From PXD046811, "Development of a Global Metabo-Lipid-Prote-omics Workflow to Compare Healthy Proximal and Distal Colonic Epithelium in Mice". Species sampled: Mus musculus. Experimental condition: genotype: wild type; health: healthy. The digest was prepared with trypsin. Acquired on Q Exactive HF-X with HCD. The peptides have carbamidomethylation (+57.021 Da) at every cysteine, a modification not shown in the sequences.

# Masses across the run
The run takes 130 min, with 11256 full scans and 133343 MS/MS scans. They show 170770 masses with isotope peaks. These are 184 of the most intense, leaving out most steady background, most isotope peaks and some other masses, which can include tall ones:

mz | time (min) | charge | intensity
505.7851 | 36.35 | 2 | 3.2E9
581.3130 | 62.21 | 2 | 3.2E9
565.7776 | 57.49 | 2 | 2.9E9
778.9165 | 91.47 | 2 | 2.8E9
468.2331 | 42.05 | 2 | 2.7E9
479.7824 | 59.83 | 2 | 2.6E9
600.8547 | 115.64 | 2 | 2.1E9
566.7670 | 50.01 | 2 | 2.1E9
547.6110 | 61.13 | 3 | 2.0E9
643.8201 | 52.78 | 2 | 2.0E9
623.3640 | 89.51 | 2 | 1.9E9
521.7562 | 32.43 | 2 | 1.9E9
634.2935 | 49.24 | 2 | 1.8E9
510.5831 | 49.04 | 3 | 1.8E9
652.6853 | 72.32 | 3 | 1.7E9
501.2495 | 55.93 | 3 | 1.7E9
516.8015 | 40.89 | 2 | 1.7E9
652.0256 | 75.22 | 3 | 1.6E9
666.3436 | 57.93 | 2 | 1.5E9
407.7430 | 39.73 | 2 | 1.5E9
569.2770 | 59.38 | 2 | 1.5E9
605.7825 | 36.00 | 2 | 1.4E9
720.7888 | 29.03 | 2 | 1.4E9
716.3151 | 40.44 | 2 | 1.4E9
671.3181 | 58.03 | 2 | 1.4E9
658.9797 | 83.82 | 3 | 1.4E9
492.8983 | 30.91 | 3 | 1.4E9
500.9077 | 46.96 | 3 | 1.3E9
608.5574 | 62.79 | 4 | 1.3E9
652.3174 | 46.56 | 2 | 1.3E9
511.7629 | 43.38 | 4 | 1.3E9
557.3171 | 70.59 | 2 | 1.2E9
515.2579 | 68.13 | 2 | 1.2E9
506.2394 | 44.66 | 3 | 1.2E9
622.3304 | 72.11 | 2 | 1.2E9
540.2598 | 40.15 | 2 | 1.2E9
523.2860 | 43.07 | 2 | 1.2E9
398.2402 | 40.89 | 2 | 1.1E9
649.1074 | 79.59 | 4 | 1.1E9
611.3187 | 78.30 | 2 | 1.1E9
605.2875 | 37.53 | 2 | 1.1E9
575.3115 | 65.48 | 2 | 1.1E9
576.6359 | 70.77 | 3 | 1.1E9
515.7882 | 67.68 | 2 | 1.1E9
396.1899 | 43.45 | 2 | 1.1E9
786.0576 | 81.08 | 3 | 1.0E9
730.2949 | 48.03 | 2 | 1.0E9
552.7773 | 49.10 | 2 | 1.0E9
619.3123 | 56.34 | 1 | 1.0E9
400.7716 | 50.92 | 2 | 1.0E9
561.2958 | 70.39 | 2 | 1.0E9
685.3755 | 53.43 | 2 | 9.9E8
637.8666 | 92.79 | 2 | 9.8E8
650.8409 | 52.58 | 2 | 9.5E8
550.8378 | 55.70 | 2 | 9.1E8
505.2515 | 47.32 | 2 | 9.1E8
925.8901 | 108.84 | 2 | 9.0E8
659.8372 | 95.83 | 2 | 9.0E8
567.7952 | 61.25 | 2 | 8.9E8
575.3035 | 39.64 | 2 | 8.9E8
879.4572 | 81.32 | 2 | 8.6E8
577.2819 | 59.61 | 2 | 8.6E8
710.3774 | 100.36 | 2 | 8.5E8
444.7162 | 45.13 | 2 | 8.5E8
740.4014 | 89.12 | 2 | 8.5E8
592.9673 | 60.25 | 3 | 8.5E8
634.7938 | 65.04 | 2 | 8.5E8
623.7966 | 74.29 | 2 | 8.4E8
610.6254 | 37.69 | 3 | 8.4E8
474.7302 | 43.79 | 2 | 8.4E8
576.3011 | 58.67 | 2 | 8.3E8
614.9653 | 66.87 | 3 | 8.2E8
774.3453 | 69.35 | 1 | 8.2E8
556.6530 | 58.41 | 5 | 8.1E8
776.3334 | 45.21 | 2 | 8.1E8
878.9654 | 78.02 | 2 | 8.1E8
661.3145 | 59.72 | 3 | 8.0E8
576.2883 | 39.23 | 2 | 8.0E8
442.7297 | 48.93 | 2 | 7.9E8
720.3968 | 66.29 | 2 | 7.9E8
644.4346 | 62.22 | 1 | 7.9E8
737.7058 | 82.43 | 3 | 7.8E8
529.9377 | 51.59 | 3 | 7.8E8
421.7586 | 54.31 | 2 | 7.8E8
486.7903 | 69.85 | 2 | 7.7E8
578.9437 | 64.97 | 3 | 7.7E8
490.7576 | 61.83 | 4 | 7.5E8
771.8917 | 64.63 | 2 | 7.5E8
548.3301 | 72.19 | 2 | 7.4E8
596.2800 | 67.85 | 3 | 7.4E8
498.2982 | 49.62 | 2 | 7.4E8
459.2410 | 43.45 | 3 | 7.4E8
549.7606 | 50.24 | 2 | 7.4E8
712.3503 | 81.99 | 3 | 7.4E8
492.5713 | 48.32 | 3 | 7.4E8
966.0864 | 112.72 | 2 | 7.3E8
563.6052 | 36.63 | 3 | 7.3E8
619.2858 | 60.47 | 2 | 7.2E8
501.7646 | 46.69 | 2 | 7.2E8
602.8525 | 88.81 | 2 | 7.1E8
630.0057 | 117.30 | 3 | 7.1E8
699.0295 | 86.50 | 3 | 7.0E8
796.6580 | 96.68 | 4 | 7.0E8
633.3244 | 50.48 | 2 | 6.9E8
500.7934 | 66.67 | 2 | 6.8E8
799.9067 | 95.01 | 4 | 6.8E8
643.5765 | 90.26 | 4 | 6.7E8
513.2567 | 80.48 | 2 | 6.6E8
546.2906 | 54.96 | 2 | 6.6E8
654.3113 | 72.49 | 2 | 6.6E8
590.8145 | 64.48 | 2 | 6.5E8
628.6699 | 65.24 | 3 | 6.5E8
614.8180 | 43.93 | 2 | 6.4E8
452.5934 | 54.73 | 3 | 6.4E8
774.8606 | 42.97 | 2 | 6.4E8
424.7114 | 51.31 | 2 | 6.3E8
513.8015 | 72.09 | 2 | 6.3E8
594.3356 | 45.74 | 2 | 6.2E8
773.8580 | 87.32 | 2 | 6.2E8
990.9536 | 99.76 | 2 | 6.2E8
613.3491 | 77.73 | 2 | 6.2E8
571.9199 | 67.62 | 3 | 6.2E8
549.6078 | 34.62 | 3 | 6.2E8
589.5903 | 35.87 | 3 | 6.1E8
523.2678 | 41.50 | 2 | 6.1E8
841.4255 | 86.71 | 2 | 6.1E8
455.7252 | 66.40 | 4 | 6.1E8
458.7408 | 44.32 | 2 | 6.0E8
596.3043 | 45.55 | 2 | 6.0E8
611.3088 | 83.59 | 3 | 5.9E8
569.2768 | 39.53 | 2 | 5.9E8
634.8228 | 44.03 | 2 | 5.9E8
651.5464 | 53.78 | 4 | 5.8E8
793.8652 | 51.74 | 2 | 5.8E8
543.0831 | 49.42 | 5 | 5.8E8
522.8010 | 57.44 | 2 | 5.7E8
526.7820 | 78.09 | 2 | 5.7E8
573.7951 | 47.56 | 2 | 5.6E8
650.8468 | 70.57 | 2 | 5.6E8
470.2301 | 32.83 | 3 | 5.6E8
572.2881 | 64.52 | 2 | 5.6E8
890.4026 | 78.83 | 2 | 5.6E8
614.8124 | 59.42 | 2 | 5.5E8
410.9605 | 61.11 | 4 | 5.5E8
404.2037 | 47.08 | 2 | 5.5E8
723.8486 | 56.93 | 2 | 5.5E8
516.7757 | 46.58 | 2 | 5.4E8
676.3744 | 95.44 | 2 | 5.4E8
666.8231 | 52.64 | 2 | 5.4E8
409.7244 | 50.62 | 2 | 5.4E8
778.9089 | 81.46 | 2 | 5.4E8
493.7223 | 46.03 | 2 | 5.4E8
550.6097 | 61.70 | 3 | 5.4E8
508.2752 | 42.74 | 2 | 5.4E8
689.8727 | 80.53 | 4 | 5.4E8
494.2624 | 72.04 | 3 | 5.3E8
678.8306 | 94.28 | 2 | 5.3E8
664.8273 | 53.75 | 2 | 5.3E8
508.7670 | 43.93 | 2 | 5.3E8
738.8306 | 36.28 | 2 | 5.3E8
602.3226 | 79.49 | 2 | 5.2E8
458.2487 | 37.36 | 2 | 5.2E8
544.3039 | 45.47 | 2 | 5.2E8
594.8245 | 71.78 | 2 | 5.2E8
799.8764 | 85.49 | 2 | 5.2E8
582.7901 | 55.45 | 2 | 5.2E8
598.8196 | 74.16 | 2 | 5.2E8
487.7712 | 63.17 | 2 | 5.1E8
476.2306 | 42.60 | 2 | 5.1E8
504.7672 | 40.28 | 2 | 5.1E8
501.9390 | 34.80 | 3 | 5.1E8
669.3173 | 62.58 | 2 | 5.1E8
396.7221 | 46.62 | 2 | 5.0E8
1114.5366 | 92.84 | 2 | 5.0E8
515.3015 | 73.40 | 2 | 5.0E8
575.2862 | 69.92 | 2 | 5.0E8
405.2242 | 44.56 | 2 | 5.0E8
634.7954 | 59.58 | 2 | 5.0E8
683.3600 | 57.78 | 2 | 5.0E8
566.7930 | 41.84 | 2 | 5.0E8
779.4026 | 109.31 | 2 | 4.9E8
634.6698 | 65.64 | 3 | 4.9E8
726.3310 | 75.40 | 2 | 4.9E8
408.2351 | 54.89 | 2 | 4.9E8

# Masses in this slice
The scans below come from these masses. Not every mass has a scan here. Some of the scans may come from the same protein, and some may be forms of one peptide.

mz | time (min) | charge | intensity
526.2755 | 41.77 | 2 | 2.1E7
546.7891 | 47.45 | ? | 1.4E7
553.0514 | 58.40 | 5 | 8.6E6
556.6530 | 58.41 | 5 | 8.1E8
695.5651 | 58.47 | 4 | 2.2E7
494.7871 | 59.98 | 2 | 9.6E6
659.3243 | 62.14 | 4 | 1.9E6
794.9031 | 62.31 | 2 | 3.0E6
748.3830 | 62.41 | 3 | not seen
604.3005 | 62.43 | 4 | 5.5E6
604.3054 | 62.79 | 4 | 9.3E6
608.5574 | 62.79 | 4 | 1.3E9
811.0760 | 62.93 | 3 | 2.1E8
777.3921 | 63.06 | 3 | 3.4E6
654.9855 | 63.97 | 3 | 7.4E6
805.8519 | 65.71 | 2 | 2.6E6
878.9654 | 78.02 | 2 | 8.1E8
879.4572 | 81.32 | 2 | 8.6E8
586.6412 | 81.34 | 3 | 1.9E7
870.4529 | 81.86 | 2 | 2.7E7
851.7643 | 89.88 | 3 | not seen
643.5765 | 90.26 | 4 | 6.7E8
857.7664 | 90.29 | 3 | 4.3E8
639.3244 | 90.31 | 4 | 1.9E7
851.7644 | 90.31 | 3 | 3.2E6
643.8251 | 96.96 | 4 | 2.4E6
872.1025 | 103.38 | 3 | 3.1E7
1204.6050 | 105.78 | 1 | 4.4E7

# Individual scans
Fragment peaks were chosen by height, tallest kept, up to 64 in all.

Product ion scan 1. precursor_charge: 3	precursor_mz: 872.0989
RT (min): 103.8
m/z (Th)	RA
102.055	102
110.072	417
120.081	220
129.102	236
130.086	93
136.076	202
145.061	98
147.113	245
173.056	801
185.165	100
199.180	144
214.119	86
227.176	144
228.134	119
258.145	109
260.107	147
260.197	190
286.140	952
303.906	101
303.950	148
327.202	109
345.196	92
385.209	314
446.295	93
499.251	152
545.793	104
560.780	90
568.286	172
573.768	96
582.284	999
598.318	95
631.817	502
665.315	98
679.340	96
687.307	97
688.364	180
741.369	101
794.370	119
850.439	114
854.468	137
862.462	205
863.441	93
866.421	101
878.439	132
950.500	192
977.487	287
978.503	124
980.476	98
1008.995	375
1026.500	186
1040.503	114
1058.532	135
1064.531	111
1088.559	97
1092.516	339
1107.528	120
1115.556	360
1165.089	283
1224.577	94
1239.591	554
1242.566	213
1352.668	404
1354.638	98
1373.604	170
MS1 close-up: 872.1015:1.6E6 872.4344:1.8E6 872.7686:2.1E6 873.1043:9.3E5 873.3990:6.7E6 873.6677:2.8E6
Fragment assignments: 147.113 (y1 +K) | 260.197 (y2 +L) | 446.295 (y4 +SV) | 862.462 (y8) | 977.487 (y9 +D) | 1092.516 (y10 +D) | 1239.591 (y11 +F) | 1352.668 (y12 +I) | 980.476 (y17 2+) | 1008.995 (y18 2+ +G) | 1058.532 (y19 2+ +V) | 1115.556 (y20 2+ +N) | 1165.089 (y21 2+ +V) | 173.056 (b1 +(+43.01)-E) | 286.140 (b2 +I) | 385.209 (b3 +V) | 499.251 (b4 +N) | 598.318 (b5 +V) | 1026.500 (b9) | 582.284 (b10 2+ +H) | 631.817 (b11 2+ +V) | 688.364 (b12 2+ +I) | 129.102 (y1-H2O) | 130.086 (y1-NH3) | 573.768 (b10-NH3 2+) | 145.061 (a1) | 258.145 (a2) | 866.421 (parent-NH3 3+) | 214.119 (int. VN) | 327.202 (int. IVN) | 102.055 (immonium E) | 110.072 (immonium H) | 120.081 (immonium F)
First choice: (+43.01)-EIVNVGHSFHVIFDDSSNQSVLK (prob. 90%)
Source protein: Carbonic anhydrase 1 (Ca1, P13634)

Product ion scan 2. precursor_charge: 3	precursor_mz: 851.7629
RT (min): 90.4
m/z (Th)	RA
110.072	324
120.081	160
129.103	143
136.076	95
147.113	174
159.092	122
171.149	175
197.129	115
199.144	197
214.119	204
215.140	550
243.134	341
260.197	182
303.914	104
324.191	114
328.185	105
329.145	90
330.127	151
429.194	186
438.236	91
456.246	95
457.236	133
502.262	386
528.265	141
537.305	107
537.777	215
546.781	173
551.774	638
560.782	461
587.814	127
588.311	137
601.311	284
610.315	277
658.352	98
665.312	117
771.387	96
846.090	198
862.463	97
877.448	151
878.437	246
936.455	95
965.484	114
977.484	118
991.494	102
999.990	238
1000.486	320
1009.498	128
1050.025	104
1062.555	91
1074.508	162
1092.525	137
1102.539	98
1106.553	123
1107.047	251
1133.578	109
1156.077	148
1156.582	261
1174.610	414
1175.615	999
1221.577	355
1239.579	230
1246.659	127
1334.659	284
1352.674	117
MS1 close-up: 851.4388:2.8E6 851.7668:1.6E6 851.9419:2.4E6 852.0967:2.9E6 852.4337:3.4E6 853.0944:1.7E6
Fragment assignments: -
First choice: none found

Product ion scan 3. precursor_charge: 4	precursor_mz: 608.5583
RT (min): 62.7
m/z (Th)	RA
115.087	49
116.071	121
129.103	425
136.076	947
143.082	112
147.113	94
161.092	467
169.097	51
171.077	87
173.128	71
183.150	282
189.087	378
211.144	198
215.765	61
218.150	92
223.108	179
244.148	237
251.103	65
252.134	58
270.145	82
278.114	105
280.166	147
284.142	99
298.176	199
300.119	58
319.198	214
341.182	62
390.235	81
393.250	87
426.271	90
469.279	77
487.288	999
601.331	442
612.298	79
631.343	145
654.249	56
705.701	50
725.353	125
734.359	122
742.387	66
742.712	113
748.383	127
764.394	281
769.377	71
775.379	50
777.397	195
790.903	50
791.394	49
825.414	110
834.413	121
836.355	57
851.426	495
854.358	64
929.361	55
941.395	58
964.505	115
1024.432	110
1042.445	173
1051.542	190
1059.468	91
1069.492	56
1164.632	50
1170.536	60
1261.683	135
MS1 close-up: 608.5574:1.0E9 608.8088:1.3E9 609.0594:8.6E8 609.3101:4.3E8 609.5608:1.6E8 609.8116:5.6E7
Fragment assignments: 147.113 (y1 +K) | 218.150 (y2 +A) | 319.198 (y3 +T) | 390.235 (y4 +A) | 487.288 (y5 +P) | 244.148 (y5 2+) | 601.331 (y6 +N) | 764.394 (y7 +Y) | 851.426 (y8 +S) | 964.505 (y9 +I) | 1051.542 (y10 +S) | 1164.632 (y11 +L) | 1261.683 (y12 +P) | 631.343 (y12 2+) | 748.383 (y21 3+) | 777.397 (y22 3+ +S) | 189.087 (b2 +TS) | 929.361 (b9) | 1042.445 (b10 +L) | 1170.536 (b11 +K) | 734.359 (b14 2+ +PLS) | 790.903 (b15 2+ +I) | 834.413 (b16 2+ +S) | 129.103 (y1-H2O) | 469.279 (y5-H2O) | 171.077 (b2-H2O) | 300.119 (b3-H2O) | 1024.432 (b10-H2O) | 725.353 (b14-H2O 2+) | 825.414 (b16-H2O 2+) | 161.092 (a2) | 169.097 (int. PA) | 183.150 (int. PL-CO) | 211.144 (int. PL) | 223.108 (int. SY-CO) | 251.103 (int. SY) | 252.134 (int. PAT-H2O) | 270.145 (int. PAT) | 278.114 (int. YN) | 280.166 (int. PLS-H2O) | 298.176 (int. PLS) | 341.182 (int. PATA) | 426.271 (int. SLKP) | 136.076 (immonium Y)
First choice: TSEANHDSSLKPLSISYNPATAK (prob. 99%)
Source protein: Carbonic anhydrase 1 (Ca1, P13634)

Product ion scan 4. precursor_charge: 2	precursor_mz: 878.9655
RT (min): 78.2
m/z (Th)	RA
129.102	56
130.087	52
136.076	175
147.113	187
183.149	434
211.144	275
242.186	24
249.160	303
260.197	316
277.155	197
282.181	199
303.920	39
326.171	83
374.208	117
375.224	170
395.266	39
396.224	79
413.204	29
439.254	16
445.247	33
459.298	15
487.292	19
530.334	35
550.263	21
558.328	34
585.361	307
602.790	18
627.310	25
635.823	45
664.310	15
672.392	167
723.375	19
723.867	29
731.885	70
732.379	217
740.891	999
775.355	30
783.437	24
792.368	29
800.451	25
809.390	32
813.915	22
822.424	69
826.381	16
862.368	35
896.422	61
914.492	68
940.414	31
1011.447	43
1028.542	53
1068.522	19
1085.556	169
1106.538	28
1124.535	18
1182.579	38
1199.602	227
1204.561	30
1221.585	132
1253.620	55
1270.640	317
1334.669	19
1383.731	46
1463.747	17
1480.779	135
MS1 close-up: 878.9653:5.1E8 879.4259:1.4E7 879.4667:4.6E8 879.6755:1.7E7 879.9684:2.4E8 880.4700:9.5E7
Fragment assignments: 147.113 (y1 +K) | 260.197 (y2 +I) | 375.224 (y3 +D) | 585.361 (y5 +PI) | 672.392 (y6 +S) | 800.451 (y7 +Q) | 914.492 (y8 +N) | 1028.542 (y9 +N) | 1199.602 (y11 +NG) | 1270.640 (y12 +A) | 635.823 (y12 2+) | 1383.731 (y13 +I) | 1480.779 (y14 +P) | 740.891 (y14 2+) | 822.424 (y15 2+ +Y) | 277.155 (b2 +LY) | 374.208 (b3 +P) | 487.292 (b4 +I) | 558.328 (b5 +A) | 129.102 (y1-H2O) | 130.087 (y1-NH3) | 242.186 (y2-H2O) | 1182.579 (y11-NH3) | 1253.620 (y12-NH3) | 627.310 (y12-NH3 2+) | 1463.747 (y14-NH3) | 731.885 (y14-H2O 2+) | 732.379 (y14-NH3 2+) | 813.915 (y15-NH3 2+) | 249.160 (a2) | 459.298 (a4) | 530.334 (a5) | 183.149 (int. PI-CO) | 211.144 (int. PI) | 282.181 (int. PIA) | 326.171 (int. PID) | 396.224 (int. PIAN) | 413.204 (int. SPID) | 439.254 (int. PIDI) | 445.247 (int. YPIA) | 136.076 (immonium Y)
First choice: LYPIANGNNQSPIDIK (prob. 99%)
Source protein: Carbonic anhydrase 1 (Ca1, P13634)

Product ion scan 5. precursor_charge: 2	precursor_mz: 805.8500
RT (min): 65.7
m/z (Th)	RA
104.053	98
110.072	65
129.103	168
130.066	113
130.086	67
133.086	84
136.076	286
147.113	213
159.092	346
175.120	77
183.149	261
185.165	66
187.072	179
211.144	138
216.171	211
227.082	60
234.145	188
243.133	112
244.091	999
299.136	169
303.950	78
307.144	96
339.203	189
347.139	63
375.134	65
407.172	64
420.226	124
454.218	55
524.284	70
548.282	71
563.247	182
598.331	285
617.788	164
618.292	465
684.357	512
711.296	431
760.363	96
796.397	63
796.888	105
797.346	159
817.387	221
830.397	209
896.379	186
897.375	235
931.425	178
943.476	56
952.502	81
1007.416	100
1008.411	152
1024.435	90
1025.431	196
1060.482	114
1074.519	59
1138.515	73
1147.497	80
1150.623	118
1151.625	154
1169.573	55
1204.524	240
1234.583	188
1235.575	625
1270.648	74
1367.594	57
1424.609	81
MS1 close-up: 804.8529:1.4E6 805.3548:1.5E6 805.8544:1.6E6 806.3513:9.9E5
Fragment assignments: 147.113 (y1 +K) | 234.145 (y2 +S) | 420.226 (y3 +W) | 548.282 (y4 +Q) | 760.363 (y6 +PD) | 817.387 (y7 +G) | 931.425 (y8 +N) | 1060.482 (y9 +E) | 1147.497 (y10 +S) | 1204.524 (y11 +G) | 1367.594 (y12 +Y) | 1424.609 (y13 +G) | 407.172 (b3 +WGY) | 129.103 (y1-H2O) | 130.086 (y1-NH3) | 136.076 (immonium Y) | 159.092 (immonium W)
First choice: WGYGSENGPDQWSK (prob. 99%)
Source protein: Carbonic anhydrase 1 (Ca1, P13634)

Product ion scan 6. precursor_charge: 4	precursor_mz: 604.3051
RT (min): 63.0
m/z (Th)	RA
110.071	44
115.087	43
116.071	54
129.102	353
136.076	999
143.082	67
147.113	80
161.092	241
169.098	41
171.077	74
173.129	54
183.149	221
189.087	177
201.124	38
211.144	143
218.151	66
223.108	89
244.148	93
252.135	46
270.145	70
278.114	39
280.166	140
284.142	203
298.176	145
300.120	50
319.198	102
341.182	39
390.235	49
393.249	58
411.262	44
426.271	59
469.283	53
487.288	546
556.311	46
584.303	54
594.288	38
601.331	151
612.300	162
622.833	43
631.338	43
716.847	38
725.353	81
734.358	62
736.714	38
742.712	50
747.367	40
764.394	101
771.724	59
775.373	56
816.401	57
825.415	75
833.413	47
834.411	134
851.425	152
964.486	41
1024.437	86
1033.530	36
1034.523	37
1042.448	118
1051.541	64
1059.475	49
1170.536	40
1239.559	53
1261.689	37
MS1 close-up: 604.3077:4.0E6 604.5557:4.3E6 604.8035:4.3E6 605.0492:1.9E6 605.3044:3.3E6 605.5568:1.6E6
Fragment assignments: -
First choice: not identified

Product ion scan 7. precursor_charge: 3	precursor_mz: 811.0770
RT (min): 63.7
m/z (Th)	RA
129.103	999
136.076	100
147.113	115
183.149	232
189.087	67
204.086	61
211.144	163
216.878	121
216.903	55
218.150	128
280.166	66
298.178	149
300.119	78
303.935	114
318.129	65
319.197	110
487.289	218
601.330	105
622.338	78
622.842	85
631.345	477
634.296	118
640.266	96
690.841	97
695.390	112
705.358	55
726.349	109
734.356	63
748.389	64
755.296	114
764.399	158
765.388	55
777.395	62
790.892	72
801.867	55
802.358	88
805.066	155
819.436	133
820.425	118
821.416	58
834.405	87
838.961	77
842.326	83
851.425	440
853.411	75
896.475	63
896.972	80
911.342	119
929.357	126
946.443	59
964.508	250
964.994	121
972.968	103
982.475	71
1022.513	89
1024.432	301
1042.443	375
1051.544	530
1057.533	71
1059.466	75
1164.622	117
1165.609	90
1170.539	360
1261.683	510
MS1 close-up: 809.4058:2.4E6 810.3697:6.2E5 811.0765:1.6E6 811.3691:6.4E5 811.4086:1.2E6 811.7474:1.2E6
Same neutral mass as scan 3, in a different charge state. The peaks in common include that scan's y7, y8, y9, y10, y11, y12, y12 2+ and y22 3+.
Fragment assignments: 147.113 (y1 +K) | 218.150 (y2 +A) | 319.197 (y3 +T) | 487.289 (y5 +PA) | 601.330 (y6 +N) | 764.399 (y7 +Y) | 851.425 (y8 +S) | 964.508 (y9 +I) | 1051.544 (y10 +S) | 1164.622 (y11 +L) | 1261.683 (y12 +P) | 631.345 (y12 2+) | 695.390 (y13 2+ +K) | 838.961 (y16 2+ +SSL) | 896.475 (y17 2+ +D) | 777.395 (y22 3+) | 189.087 (b2 +TS) | 318.129 (b3 +E) | 640.266 (b6 +ANH) | 755.296 (b7 +D) | 842.326 (b8 +S) | 929.357 (b9 +S) | 1042.443 (b10 +L) | 1170.539 (b11 +K) | 634.296 (b12 2+ +P) | 690.841 (b13 2+ +L) | 734.356 (b14 2+ +S) | 790.892 (b15 2+ +I) | 834.405 (b16 2+ +S) | 972.968 (b18 2+ +YN) | 129.103 (y1-H2O) | 622.338 (y12-H2O 2+) | 300.119 (b3-H2O) | 911.342 (b9-H2O) | 1024.432 (b10-H2O) | 805.066 (parent-H2O 3+) | 183.149 (int. PL-CO) | 211.144 (int. PL) | 280.166 (int. PLS-H2O) | 298.178 (int. PLS) | 136.076 (immonium Y) | 622.842 (y12-H2O 2+ isotope) | 896.972 (y17 2+ isotope)
First choice: TSEANHDSSLKPLSISYNPATAK (prob. 99%)
Source protein: Carbonic anhydrase 1 (Ca1, P13634)

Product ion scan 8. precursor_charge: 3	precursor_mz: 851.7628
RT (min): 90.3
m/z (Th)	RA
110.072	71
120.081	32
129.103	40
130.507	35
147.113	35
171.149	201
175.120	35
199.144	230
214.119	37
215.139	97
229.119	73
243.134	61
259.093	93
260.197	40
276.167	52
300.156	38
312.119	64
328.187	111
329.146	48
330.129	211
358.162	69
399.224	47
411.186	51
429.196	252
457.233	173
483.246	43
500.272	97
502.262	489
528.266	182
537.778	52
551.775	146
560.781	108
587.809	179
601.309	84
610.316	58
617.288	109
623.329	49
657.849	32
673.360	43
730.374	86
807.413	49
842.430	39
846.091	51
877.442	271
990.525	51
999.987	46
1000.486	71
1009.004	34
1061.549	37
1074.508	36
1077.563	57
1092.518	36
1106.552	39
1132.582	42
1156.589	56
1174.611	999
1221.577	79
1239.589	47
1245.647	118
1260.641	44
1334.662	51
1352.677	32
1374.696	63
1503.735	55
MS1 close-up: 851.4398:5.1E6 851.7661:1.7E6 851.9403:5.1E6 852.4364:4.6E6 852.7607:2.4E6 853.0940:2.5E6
Fragment assignments: 147.113 (y1 +K) | 260.197 (y2 +L) | 1092.518 (y10) | 1239.589 (y11 +F) | 1352.677 (y12 +I) | 999.987 (y18 2+) | 1106.552 (y20 2+ +NV) | 243.134 (b2 +EI) | 483.246 (b9 2+) | 551.775 (b10 2+ +H) | 601.309 (b11 2+ +V) | 657.849 (b12 2+ +I) | 129.103 (y1-H2O) | 1074.508 (y10-H2O) | 1221.577 (y11-H2O) | 1334.662 (y12-H2O) | 215.139 (a2) | 846.091 (parent-NH3 3+) | 110.072 (immonium H) | 120.081 (immonium F) | 1000.486 (y18 2+ isotope)
First choice: EIVNVGHS(-18.01)FHVIFDDSSNQSVLK (prob. 35%) / none of these (prob. 65%)
Source protein: Carbonic anhydrase 1 (Ca1, P13634), if the peptide is right

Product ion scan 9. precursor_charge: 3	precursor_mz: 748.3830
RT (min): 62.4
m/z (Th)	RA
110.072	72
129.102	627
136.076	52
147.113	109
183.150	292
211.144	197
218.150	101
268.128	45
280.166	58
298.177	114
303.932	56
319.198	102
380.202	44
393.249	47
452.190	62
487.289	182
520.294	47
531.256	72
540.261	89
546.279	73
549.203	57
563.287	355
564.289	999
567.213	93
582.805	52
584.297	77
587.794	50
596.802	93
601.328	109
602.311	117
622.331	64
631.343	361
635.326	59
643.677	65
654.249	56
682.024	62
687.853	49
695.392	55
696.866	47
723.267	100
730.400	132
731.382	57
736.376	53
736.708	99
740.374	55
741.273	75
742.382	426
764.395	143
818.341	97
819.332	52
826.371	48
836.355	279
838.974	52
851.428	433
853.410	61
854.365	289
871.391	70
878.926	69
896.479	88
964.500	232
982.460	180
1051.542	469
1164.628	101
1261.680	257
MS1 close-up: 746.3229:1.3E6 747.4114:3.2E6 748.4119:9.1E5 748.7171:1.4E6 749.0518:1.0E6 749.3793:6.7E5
Compared with scan 3, this peptide measures about 188.08 Da lighter. Shared peaks include scan 3's y5, y6, y7, y8, y10, y11, y12 and y12 2+. Shifted by that mass, divided by the ion's charge: scan 3's b9 to 741.273 (b7 here), b10 to 854.365 (b8 here), b11 to 982.460 (b9 here), b15 2+ to 696.866 (b13 2+ here), b16 2+ to 740.374 (b14 2+ here).
Fragment assignments: 147.113 (y1 +K) | 218.150 (y2 +A) | 319.198 (y3 +T) | 487.289 (y5 +PA) | 601.328 (y6 +N) | 764.395 (y7 +Y) | 851.428 (y8 +S) | 1051.542 (y10 +SI) | 1164.628 (y11 +L) | 1261.680 (y12 +P) | 631.343 (y12 2+) | 695.392 (y13 2+ +K) | 896.479 (y17 2+) | 643.677 (y18 3+ +H) | 452.190 (b4) | 567.213 (b5 +D) | 654.249 (b6 +S) | 741.273 (b7 +S) | 854.365 (b8 +L) | 982.460 (b9 +K) | 540.261 (b10 2+ +P) | 596.802 (b11 2+ +L) | 696.866 (b13 2+ +SI) | 740.374 (b14 2+ +S) | 878.926 (b16 2+ +YN) | 129.102 (y1-H2O) | 549.203 (b5-H2O) | 723.267 (b7-H2O) | 836.355 (b8-H2O) | 531.256 (b10-H2O 2+) | 587.794 (b11-H2O 2+) | 687.853 (b13-H2O 2+) | 826.371 (a8) | 742.382 (parent-H2O 3+) | 183.150 (int. PL-CO) | 211.144 (int. PL) | 280.166 (int. PLS-H2O) | 298.177 (int. PLS) | 110.072 (immonium H) | 136.076 (immonium Y)
First choice: EANHDSSLKPLSISYNPATAK (prob. 99%)
Source protein: Carbonic anhydrase 1 (Ca1, P13634)

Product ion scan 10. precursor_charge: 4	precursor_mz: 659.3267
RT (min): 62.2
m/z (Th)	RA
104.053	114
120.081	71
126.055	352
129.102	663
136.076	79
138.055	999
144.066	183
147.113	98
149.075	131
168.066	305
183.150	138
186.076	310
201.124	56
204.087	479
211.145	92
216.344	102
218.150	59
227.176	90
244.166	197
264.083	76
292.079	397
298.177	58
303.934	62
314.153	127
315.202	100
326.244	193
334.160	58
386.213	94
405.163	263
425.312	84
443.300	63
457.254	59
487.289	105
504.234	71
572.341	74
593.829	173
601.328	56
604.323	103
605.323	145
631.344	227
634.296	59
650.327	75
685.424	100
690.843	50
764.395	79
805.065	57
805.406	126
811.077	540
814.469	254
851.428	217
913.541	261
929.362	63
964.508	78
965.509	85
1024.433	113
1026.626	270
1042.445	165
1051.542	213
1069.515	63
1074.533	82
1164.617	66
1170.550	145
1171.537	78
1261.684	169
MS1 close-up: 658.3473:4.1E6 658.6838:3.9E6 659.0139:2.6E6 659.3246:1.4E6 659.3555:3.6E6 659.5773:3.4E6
Fragment assignments: 147.113 (y1 +K) | 218.150 (y2 +A) | 487.289 (y5 +PAT) | 601.328 (y6 +N) | 764.395 (y7 +Y) | 851.428 (y8 +S) | 964.508 (y9 +I) | 1051.542 (y10 +S) | 1164.617 (y11 +L) | 1261.684 (y12 +P) | 631.344 (y12 2+) | 929.362 (b9) | 1042.445 (b10 +L) | 1170.550 (b11 +K) | 634.296 (b12 2+ +P) | 690.843 (b13 2+ +L) | 129.102 (y1-H2O) | 201.124 (y2-NH3) | 1024.433 (b10-H2O) | 138.055 (oxonium HexNAc fragment) | 144.066 (oxonium HexNAc fragment) | 168.066 (oxonium HexNAc-2H2O) | 186.076 (oxonium HexNAc-H2O) | 204.087 (oxonium HexNAc) | 811.077 (Y0 3+) | 183.150 (int. PL-CO) | 211.145 (int. PL) | 298.177 (int. PLS) | 136.076 (immonium Y) | 965.509 (y9 isotope)
First choice: TSEANHDSSLKPLSISYNPATAK with O-linked sugar of composition HexNAc1 (+203.079 Da) (unlocalised) (prob. 90%)
Source protein: Carbonic anhydrase 1 (Ca1, P13634)

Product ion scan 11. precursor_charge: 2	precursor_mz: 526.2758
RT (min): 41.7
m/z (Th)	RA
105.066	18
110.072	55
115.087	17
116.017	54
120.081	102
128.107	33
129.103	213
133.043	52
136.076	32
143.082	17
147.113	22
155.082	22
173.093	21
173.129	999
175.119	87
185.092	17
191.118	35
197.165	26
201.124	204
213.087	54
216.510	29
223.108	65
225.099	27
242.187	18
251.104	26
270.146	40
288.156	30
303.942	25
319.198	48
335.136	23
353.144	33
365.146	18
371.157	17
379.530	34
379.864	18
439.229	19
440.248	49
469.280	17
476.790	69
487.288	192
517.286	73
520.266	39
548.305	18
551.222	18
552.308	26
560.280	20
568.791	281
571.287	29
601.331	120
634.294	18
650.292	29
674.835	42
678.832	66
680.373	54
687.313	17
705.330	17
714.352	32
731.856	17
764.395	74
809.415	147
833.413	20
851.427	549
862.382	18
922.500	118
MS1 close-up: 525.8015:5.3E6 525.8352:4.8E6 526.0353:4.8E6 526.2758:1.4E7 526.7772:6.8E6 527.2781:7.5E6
Against scan 9, this peptide measures about 1191.59 Da lighter. Shared peaks include scan 9's y1, y3, y5, y6, y7 and y8.
Fragment assignments: 147.113 (y1 +K) | 319.198 (y3 +TA) | 487.288 (y5 +PA) | 601.331 (y6 +N) | 764.395 (y7 +Y) | 851.427 (y8 +S) | 201.124 (b2 +SI) | 288.156 (b3 +S) | 129.103 (y1-H2O) | 469.280 (y5-H2O) | 833.413 (y8-H2O) | 270.146 (b3-H2O) | 173.129 (a2) | 155.082 (int. AT-H2O) | 173.093 (int. AT) | 223.108 (int. SY-CO) | 251.104 (int. SY) | 365.146 (int. SYN) | 136.076 (immonium Y)
First choice: SISYNPATAK (prob. 99%)
Source protein: Carbonic anhydrase 1 (Ca1, P13634)

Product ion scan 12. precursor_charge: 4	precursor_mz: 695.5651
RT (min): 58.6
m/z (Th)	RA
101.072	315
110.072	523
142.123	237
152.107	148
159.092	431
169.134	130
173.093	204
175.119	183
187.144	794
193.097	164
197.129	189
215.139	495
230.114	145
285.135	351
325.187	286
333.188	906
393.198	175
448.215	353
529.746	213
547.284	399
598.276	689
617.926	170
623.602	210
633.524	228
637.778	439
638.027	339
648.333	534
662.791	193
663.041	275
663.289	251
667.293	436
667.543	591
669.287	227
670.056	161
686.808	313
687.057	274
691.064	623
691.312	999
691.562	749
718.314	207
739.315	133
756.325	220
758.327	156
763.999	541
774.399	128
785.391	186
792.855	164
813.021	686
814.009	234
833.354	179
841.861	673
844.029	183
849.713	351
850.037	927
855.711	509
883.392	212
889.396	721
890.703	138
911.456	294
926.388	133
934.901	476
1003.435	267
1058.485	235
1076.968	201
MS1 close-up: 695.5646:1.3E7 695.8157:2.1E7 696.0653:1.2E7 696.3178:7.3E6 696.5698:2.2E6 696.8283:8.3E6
Fragment assignments: 175.119 (y1 +R) | 333.188 (y3 +GT) | 448.215 (y4 +D) | 547.284 (y5 +V) | 648.333 (y6 +T) | 785.391 (y7 +H) | 393.198 (y7 2+) | 1058.485 (y10 +GSE) | 529.746 (y10 2+) | 598.276 (y11 2+ +H) | 756.325 (y14 2+ +SND) | 841.861 (y16 2+ +GN) | 934.901 (y17 2+ +W) | 623.602 (y17 3+) | 1003.435 (y18 2+ +H) | 669.287 (y18 3+) | 1076.968 (y19 2+ +F) | 718.314 (y19 3+) | 763.999 (y20 3+ +H) | 813.021 (y21 3+ +F) | 855.711 (y22 3+ +Q) | 889.396 (y23 3+ +T) | 667.293 (y23 4+) | 215.139 (b2 +LT) | 774.399 (b6) | 911.456 (b7 +H) | 792.855 (b13 2+) | 833.354 (y16-NH3 2+) | 926.388 (y17-NH3 2+) | 197.129 (b2-H2O) | 325.187 (b3-H2O) | 187.144 (a2) | 691.064 (parent-H2O 4+) | 691.312 (parent-NH3 4+) | 230.114 (int. TQ) | 285.135 (int. FH) | 101.072 (immonium Q) | 110.072 (immonium H) | 159.092 (immonium W) | 667.543 (y23 4+ isotope) | 691.562 (parent-NH3 4+ isotope)
First choice: LTQFHFHWGNSNDHGSEHTVDGTR (prob. 99%)
Source protein: Carbonic anhydrase 1 (Ca1, P13634)

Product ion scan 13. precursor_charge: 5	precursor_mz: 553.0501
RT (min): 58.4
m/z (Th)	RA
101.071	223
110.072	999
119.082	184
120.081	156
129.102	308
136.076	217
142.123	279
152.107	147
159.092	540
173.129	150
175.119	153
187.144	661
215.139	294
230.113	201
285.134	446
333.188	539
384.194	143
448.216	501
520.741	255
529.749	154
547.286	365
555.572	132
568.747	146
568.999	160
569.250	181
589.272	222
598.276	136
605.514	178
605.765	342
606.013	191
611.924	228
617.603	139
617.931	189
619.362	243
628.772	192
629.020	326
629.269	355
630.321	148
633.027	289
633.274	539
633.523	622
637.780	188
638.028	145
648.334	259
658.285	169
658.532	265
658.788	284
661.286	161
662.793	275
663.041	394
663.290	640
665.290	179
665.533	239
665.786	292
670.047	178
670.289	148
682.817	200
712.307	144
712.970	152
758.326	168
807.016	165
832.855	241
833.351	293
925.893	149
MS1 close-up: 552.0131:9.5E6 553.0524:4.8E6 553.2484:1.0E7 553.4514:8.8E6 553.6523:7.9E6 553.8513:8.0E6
Fragment assignments: -
First choice: unknown

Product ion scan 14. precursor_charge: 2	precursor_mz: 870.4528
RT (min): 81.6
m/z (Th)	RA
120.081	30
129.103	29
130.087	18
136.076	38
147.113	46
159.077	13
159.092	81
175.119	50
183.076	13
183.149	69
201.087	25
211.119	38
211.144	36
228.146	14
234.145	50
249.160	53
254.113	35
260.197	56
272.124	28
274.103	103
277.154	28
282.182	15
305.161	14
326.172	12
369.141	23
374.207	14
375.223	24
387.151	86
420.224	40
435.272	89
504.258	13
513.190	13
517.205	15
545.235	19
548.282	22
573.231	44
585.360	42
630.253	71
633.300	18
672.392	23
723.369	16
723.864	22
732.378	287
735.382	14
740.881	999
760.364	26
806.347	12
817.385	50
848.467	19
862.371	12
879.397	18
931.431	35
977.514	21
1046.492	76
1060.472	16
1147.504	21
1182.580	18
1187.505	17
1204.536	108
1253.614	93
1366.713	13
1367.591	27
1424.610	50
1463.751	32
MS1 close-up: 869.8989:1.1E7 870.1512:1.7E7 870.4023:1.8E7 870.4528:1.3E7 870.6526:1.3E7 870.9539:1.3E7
Fragment assignments: 147.113 (y1 +K) | 260.197 (y2 +I) | 375.223 (y3 +D) | 585.360 (y5 +PI) | 672.392 (y6 +S) | 1182.580 (y11) | 1253.614 (y12 +A) | 1463.751 (y14 +PI) | 732.378 (y14 2+) | 277.154 (b2 +LY) | 374.207 (b3 +P) | 129.103 (y1-H2O) | 130.087 (y1-NH3) | 723.369 (y14-H2O 2+) | 723.864 (y14-NH3 2+) | 249.160 (a2) | 282.182 (int. PIA) | 326.172 (int. PID) | 136.076 (immonium Y)
First choice: LYPIAN(-17.03)GNNQSPIDIK (prob. 20%) / LYPIANGN(-17.03)NQSPIDIK (prob. 20%) / LYPIANGNN(-17.03)QSPIDIK (prob. 20%) / LYPIANGNNQ(-17.03)SPIDIK (prob. 15%) / none of these (prob. 25%)
Too few site-determining ions to place the modification firmly.
Source protein: Carbonic anhydrase 1 (Ca1, P13634), if the peptide is right

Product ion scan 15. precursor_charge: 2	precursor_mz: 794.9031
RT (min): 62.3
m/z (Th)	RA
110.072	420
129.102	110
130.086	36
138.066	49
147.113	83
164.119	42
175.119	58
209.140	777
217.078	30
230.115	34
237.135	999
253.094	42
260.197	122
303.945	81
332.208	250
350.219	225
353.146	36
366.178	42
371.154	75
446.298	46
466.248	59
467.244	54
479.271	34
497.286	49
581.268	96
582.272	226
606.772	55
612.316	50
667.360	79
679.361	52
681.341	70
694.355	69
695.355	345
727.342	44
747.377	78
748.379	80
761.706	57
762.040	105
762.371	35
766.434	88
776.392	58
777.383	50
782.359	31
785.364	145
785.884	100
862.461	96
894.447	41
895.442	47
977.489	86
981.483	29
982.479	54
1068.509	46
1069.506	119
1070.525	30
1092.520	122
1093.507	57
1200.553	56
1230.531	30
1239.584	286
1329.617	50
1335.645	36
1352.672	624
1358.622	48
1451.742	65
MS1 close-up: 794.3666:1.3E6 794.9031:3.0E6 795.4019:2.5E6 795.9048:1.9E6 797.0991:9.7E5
Against scan 1, the neutral mass is about 1025.48 Da lighter. Shared peaks include scan 1's y1, y2, y4, y8, y9, y10, y11 and y12.
Fragment assignments: 147.113 (y1 +K) | 260.197 (y2 +L) | 446.298 (y4 +SV) | 862.461 (y8) | 977.489 (y9 +D) | 1092.520 (y10 +D) | 1239.584 (y11 +F) | 1352.672 (y12 +I) | 1451.742 (y13 +V) | 237.135 (b2 +HV) | 350.219 (b3 +I) | 497.286 (b4 +F) | 612.316 (b5 +D) | 727.342 (b6 +D) | 1230.531 (b11) | 1329.617 (b12 +V) | 129.102 (y1-H2O) | 130.086 (y1-NH3) | 1335.645 (y12-NH3) | 332.208 (b3-H2O) | 479.271 (b4-H2O) | 606.772 (b11-H2O 2+) | 209.140 (a2) | 110.072 (immonium H)
First choice: HVIFDDSSNQSVLK (prob. 99%)
Source protein: Carbonic anhydrase 1 (Ca1, P13634)

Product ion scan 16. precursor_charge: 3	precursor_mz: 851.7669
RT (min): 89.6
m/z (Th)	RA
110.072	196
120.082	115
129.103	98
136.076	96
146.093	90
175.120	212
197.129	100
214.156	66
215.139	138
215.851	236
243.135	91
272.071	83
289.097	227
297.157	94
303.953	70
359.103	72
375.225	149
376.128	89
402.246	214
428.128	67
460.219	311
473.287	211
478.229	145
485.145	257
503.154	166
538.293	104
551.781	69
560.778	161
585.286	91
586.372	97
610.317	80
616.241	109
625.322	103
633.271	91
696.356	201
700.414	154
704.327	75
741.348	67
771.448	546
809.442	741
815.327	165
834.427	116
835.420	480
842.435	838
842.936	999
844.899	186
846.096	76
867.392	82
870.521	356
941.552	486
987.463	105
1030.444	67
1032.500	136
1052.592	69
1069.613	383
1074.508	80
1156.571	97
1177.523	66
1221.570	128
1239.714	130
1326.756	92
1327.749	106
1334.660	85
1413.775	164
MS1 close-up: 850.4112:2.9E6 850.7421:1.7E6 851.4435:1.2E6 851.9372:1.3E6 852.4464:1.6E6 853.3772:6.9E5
Fragment assignments: -
First choice: none found

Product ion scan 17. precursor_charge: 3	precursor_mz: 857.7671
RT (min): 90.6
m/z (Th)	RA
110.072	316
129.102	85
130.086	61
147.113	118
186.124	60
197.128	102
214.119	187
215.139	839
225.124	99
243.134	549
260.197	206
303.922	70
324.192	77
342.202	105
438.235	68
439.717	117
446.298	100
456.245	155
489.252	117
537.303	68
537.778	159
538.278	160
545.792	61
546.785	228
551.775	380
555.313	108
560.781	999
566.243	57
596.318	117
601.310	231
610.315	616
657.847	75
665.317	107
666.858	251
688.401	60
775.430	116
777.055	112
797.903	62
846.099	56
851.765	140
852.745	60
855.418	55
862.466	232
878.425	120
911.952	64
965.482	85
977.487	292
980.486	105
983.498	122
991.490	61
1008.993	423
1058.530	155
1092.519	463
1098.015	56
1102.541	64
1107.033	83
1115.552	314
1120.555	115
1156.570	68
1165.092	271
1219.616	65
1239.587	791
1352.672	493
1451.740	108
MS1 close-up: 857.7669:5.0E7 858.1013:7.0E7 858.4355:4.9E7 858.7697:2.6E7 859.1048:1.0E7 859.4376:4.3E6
Relative to scan 1, this peptide measures about 43.00 Da lighter. Shared peaks include scan 1's y10, y11, y12, y17 2+, y18 2+, y19 2+, y20 2+ and y21 2+. Shifted by that mass, divided by the ion's charge: scan 1's b4 to 456.245, b5 to 555.313, b9 to 983.498, b10 2+ to 560.781, b11 2+ to 610.315.
Fragment assignments: 147.113 (y1 +K) | 260.197 (y2 +L) | 446.298 (y4 +SV) | 688.401 (y6 +NQ) | 775.430 (y7 +S) | 862.466 (y8 +S) | 977.487 (y9 +D) | 489.252 (y9 2+) | 1092.519 (y10 +D) | 1239.587 (y11 +F) | 1352.672 (y12 +I) | 1451.740 (y13 +V) | 911.952 (y16 2+ +SFH) | 980.486 (y17 2+ +H) | 1008.993 (y18 2+ +G) | 1058.530 (y19 2+ +V) | 1115.552 (y20 2+ +N) | 1165.092 (y21 2+ +V) | 777.055 (y21 3+) | 243.134 (b2 +EI) | 342.202 (b3 +V) | 456.245 (b4 +N) | 555.313 (b5 +V) | 983.498 (b9) | 1120.555 (b10 +H) | 560.781 (b10 2+) | 1219.616 (b11 +V) | 610.315 (b11 2+) | 666.858 (b12 2+ +I) | 797.903 (b14 2+ +FD) | 855.418 (b15 2+ +D) | 129.102 (y1-H2O) | 130.086 (y1-NH3) | 225.124 (b2-H2O) | 324.192 (b3-H2O) | 438.235 (b4-H2O) | 537.303 (b5-H2O) | 965.482 (b9-H2O) | 1102.541 (b10-H2O) | 551.775 (b10-H2O 2+) | 601.310 (b11-H2O 2+) | 657.847 (b12-H2O 2+) | 1098.015 (b20-H2O 2+) | 215.139 (a2) | 851.765 (parent-H2O 3+) | 186.124 (int. VN-CO) | 214.119 (int. VN) | 110.072 (immonium H)
First choice: EIVNVGHSFHVIFDDSSNQSVLK (prob. 99%)
Source protein: Carbonic anhydrase 1 (Ca1, P13634)

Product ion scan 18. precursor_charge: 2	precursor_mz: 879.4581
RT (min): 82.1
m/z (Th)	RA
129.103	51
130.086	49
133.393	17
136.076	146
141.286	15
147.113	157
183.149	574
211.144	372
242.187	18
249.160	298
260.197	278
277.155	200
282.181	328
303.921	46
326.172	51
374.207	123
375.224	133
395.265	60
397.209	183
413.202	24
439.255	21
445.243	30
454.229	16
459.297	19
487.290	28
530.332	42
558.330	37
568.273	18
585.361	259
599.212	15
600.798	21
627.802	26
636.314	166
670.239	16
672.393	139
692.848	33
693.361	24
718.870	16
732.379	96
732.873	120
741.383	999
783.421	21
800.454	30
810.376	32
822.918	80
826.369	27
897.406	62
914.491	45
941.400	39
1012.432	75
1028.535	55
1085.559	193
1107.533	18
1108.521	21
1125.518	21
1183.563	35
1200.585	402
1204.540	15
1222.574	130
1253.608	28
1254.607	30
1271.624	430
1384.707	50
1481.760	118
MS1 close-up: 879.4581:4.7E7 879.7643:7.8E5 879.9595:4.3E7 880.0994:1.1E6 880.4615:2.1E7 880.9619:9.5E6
Relative to scan 4, the neutral mass is about 0.99 Da heavier. Recurring here: that scan's y1, y2, y3, y5, y6, y7, y8 and y9. Shifted by that mass, divided by the ion's charge: that scan's y11 to 1200.585, y12 to 1271.624, y12 2+ to 636.314, y13 to 1384.707, y14 to 1481.760.
Fragment assignments: 147.113 (y1 +K) | 260.197 (y2 +I) | 375.224 (y3 +D) | 585.361 (y5 +PI) | 672.393 (y6 +S) | 800.454 (y7 +Q) | 914.491 (y8 +N) | 1028.535 (y9 +N) | 1085.559 (y10 +G) | 1200.585 (y11 +N(+0.98)) | 600.798 (y11 2+) | 1271.624 (y12 +A) | 636.314 (y12 2+) | 1384.707 (y13 +I) | 1481.760 (y14 +P) | 741.383 (y14 2+) | 822.918 (y15 2+ +Y) | 277.155 (b2 +LY) | 374.207 (b3 +P) | 487.290 (b4 +I) | 558.330 (b5 +A) | 129.103 (y1-H2O) | 130.086 (y1-NH3) | 242.187 (y2-H2O) | 783.421 (y7-NH3) | 1183.563 (y11-NH3) | 1253.608 (y12-H2O) | 1254.607 (y12-NH3) | 627.802 (y12-NH3 2+) | 732.379 (y14-H2O 2+) | 732.873 (y14-NH3 2+) | 249.160 (a2) | 459.297 (a4) | 530.332 (a5) | 183.149 (int. PI-CO) | 211.144 (int. PI) | 282.181 (int. PIA) | 326.172 (int. PID) | 397.209 (int. PIAN(+0.98)) | 413.202 (int. SPID) | 439.255 (int. PIDI) | 445.243 (int. YPIA) | 454.229 (int. PIAN(+0.98)G) | 568.273 (int. PIAN(+0.98)GN) | 136.076 (immonium Y)
First choice: LYPIAN(+0.98)GNNQSPIDIK (prob. 99%)
Source protein: Carbonic anhydrase 1 (Ca1, P13634)

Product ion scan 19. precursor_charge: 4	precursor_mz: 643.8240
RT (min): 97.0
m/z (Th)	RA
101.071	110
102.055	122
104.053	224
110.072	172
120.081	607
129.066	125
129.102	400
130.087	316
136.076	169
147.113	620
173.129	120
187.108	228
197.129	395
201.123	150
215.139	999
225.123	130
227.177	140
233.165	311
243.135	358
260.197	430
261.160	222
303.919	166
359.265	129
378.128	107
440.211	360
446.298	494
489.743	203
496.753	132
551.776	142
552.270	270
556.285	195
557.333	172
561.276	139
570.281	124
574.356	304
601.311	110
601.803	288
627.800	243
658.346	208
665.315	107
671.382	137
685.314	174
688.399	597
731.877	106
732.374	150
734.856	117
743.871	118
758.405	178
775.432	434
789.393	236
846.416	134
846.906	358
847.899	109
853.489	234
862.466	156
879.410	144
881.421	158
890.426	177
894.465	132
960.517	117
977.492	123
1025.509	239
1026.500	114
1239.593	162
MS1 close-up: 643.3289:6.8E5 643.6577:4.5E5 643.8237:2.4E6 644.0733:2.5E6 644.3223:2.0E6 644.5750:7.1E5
Compared with scan 17, this peptide measures about 0.99 Da heavier. The peaks in common include scan 17's y1, y2, y4, y6, y7, y8, y9 and y11. Shifted by that mass, divided by the ion's charge: that scan's b10 2+ to 561.276.
Fragment assignments: 147.113 (y1 +K) | 260.197 (y2 +L) | 359.265 (y3 +V) | 446.298 (y4 +S) | 574.356 (y5 +Q) | 688.399 (y6 +N) | 775.432 (y7 +S) | 862.466 (y8 +S) | 977.492 (y9 +D) | 1239.593 (y11 +FD) | 243.135 (b2 +EI) | 561.276 (b10 2+) | 129.102 (y1-H2O) | 130.087 (y1-NH3) | 557.333 (y5-NH3) | 758.405 (y7-NH3) | 225.123 (b2-H2O) | 732.374 (b7-H2O) | 552.270 (b10-H2O 2+) | 601.803 (b11-H2O 2+) | 658.346 (b12-H2O 2+) | 731.877 (b13-H2O 2+) | 789.393 (b14-H2O 2+) | 846.906 (b15-H2O 2+) | 890.426 (b16-H2O 2+) | 102.055 (a1) | 215.139 (a2) | 187.108 (int. SV) | 233.165 (int. IF-CO) | 261.160 (int. IF) | 378.128 (int. FDD) | 101.071 (immonium Q) | 110.072 (immonium H) | 120.081 (immonium F)
First choice: EIVN(+0.98)VGHSFHVIFDDSSNQSVLK (prob. 90%)
Source protein: Carbonic anhydrase 1 (Ca1, P13634)

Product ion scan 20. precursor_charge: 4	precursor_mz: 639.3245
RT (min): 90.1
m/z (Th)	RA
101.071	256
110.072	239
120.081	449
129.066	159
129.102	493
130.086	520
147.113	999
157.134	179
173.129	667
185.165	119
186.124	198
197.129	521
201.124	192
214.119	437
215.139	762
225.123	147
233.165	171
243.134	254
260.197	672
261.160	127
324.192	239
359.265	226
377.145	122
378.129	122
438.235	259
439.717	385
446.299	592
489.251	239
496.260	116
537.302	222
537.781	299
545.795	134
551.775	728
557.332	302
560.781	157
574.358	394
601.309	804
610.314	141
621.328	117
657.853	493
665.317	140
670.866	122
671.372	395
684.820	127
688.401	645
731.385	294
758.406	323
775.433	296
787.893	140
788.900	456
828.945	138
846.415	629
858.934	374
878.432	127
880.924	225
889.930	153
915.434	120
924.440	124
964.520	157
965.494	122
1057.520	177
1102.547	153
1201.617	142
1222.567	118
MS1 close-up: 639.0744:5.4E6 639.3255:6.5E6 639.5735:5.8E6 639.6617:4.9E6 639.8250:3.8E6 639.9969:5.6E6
Fragment assignments: -
First choice: unassigned

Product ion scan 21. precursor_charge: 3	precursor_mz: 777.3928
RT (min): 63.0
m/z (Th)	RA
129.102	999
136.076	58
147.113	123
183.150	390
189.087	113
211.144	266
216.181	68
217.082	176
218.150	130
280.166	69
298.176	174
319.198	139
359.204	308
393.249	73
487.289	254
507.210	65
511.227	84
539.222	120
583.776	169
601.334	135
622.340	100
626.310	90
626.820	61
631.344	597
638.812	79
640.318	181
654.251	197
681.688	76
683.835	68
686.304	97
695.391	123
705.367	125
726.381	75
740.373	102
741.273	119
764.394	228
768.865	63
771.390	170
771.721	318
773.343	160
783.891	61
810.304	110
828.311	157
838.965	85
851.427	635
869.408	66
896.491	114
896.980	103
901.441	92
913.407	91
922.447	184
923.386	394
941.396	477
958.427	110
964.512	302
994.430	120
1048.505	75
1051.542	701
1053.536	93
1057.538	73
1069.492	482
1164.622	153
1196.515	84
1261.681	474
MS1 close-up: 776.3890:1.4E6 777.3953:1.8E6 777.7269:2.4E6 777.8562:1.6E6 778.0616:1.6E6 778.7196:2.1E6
Relative to scan 9, the neutral mass is about 87.03 Da heavier. Recurring here: that scan's y6, y7, y8, y10, y11, y12, y12 2+ and y13 2+. Shifted by that mass: scan 9's b4 to 539.222 (b5 here), b5 to 654.251 (b6 here), b7 to 828.311 (b8 here), b8 to 941.396 (b9 here), b9 to 1069.492 (b10 here).
Fragment assignments: 147.113 (y1 +K) | 218.150 (y2 +A) | 319.198 (y3 +T) | 487.289 (y5 +PA) | 601.334 (y6 +N) | 764.394 (y7 +Y) | 851.427 (y8 +S) | 964.512 (y9 +I) | 1051.542 (y10 +S) | 1164.622 (y11 +L) | 1261.681 (y12 +P) | 631.344 (y12 2+) | 695.391 (y13 2+ +K) | 838.965 (y16 2+ +SSL) | 681.688 (y19 3+ +NHD) | 705.367 (y20 3+ +A) | 217.082 (b2 +SE) | 539.222 (b5 +ANH) | 654.251 (b6 +D) | 828.311 (b8 +SS) | 941.396 (b9 +L) | 1069.492 (b10 +K) | 583.776 (b11 2+ +P) | 640.318 (b12 2+ +L) | 683.835 (b13 2+ +S) | 740.373 (b14 2+ +I) | 783.891 (b15 2+ +S) | 922.447 (b17 2+ +YN) | 129.102 (y1-H2O) | 622.340 (y12-H2O 2+) | 810.304 (b8-H2O) | 923.386 (b9-H2O) | 1048.505 (b20-NH3 2+) | 189.087 (a2) | 511.227 (a5) | 913.407 (a9) | 771.390 (parent-H2O 3+) | 771.721 (parent-NH3 3+) | 183.150 (int. PL-CO) | 211.144 (int. PL) | 280.166 (int. PLS-H2O) | 298.176 (int. PLS) | 136.076 (immonium Y)
First choice: SEANHDSSLKPLSISYNPATAK (prob. 99%)
Source protein: Carbonic anhydrase 1 (Ca1, P13634)

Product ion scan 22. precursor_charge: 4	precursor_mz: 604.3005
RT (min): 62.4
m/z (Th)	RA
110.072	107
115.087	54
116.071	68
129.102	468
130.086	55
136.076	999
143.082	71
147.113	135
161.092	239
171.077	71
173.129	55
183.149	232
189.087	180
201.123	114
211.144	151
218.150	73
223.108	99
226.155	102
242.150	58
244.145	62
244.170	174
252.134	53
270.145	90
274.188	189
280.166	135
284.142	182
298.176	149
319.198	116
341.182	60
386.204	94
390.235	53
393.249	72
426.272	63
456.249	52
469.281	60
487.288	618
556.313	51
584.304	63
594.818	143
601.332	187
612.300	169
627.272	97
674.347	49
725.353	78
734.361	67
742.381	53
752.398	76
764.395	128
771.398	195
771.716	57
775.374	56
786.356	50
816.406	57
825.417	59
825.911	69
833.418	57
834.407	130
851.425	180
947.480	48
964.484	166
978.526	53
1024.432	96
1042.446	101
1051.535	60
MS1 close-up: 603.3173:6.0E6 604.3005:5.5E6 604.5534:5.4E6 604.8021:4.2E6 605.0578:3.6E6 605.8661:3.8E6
Fragment assignments: -
First choice: no peptide assigned

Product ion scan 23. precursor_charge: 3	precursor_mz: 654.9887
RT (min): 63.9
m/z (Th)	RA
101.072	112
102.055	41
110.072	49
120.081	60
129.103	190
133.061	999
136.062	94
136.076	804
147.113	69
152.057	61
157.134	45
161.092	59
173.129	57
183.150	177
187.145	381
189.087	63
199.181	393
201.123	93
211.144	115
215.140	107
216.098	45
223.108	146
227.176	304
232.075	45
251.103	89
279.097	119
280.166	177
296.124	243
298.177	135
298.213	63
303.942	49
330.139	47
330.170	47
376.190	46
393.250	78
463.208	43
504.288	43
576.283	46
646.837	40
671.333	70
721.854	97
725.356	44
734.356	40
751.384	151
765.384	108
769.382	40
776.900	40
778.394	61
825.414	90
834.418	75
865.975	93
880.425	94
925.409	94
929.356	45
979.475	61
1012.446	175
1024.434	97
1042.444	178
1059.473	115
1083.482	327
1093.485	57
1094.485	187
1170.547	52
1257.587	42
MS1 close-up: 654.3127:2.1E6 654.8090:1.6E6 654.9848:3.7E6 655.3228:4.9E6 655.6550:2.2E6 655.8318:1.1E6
Against scan 3, this peptide measures about 468.26 Da lighter. Shared peaks include that scan's b2, b9, b10, b11, b14 2+ and b16 2+.
Fragment assignments: 133.061 (y1 +N) | 296.124 (y2 +Y) | 189.087 (b2 +TS) | 929.356 (b9) | 1042.444 (b10 +L) | 1170.547 (b11 +K) | 734.356 (b14 2+ +PLS) | 834.418 (b16 2+ +IS) | 279.097 (y2-NH3) | 1024.434 (b10-H2O) | 725.356 (b14-H2O 2+) | 825.414 (b16-H2O 2+) | 161.092 (a2) | 280.166 (int. PLS-H2O) | 298.177 (int. PLS) | 102.055 (immonium E) | 110.072 (immonium H) | 136.076 (immonium Y)
First choice: TSEANHDSSLKPLSISYN (prob. 90%)
Source protein: Carbonic anhydrase 1 (Ca1, P13634)

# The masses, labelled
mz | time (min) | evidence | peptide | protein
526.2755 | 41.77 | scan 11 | SISYNPATAK | Ca1
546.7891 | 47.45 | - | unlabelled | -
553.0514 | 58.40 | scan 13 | unlabelled | -
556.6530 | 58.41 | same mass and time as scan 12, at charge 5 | LTQFHFHWGNSNDHGSEHTVDGTR | Ca1
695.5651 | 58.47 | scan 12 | LTQFHFHWGNSNDHGSEHTVDGTR | Ca1
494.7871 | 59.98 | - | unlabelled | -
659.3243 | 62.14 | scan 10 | TSEANHDSSLKPLSISYNPATAK plus O-linked sugar of composition HexNAc1 (+203.079 Da), site not determined | Ca1
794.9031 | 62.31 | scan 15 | HVIFDDSSNQSVLK | Ca1
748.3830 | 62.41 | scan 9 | EANHDSSLKPLSISYNPATAK | Ca1
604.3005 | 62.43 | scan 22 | unlabelled | -
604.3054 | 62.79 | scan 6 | unlabelled | -
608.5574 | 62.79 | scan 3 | TSEANHDSSLKPLSISYNPATAK | Ca1
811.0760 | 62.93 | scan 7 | TSEANHDSSLKPLSISYNPATAK | Ca1
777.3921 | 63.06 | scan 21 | SEANHDSSLKPLSISYNPATAK | Ca1
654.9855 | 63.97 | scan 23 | TSEANHDSSLKPLSISYN | Ca1
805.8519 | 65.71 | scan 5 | WGYGSENGPDQWSK | Ca1
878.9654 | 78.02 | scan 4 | LYPIANGNNQSPIDIK | Ca1
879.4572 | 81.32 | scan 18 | LYPIAN(+0.98)GNNQSPIDIK | Ca1
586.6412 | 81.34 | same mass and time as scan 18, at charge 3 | LYPIAN(+0.98)GNNQSPIDIK | Ca1
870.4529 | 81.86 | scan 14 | LYPIAN(-17.03)GNNQSPIDIK (only a guess) | Ca1, if the peptide is right
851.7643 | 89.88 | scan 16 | unlabelled | -
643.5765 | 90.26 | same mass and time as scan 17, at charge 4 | EIVNVGHSFHVIFDDSSNQSVLK | Ca1
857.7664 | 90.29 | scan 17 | EIVNVGHSFHVIFDDSSNQSVLK | Ca1
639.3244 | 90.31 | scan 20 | unlabelled | -
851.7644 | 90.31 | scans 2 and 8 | EIVNVGHS(-18.01)FHVIFDDSSNQSVLK (only a guess) | Ca1, if the peptide is right
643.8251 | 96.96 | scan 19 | EIVN(+0.98)VGHSFHVIFDDSSNQSVLK | Ca1
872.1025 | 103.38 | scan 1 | (+43.01)-EIVNVGHSFHVIFDDSSNQSVLK | Ca1
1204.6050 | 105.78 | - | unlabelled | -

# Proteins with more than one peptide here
- Scans 1, 3, 4, 5, 7, 9, 10, 11, 12, 15, 17, 18, 19, 21 and 23: 10 peptides of Carbonic anhydrase 1 (Ca1, P13634). These scans cover residues 6-81 and 91-114 of its 261 residues. Scans 8 and 14 may belong here too.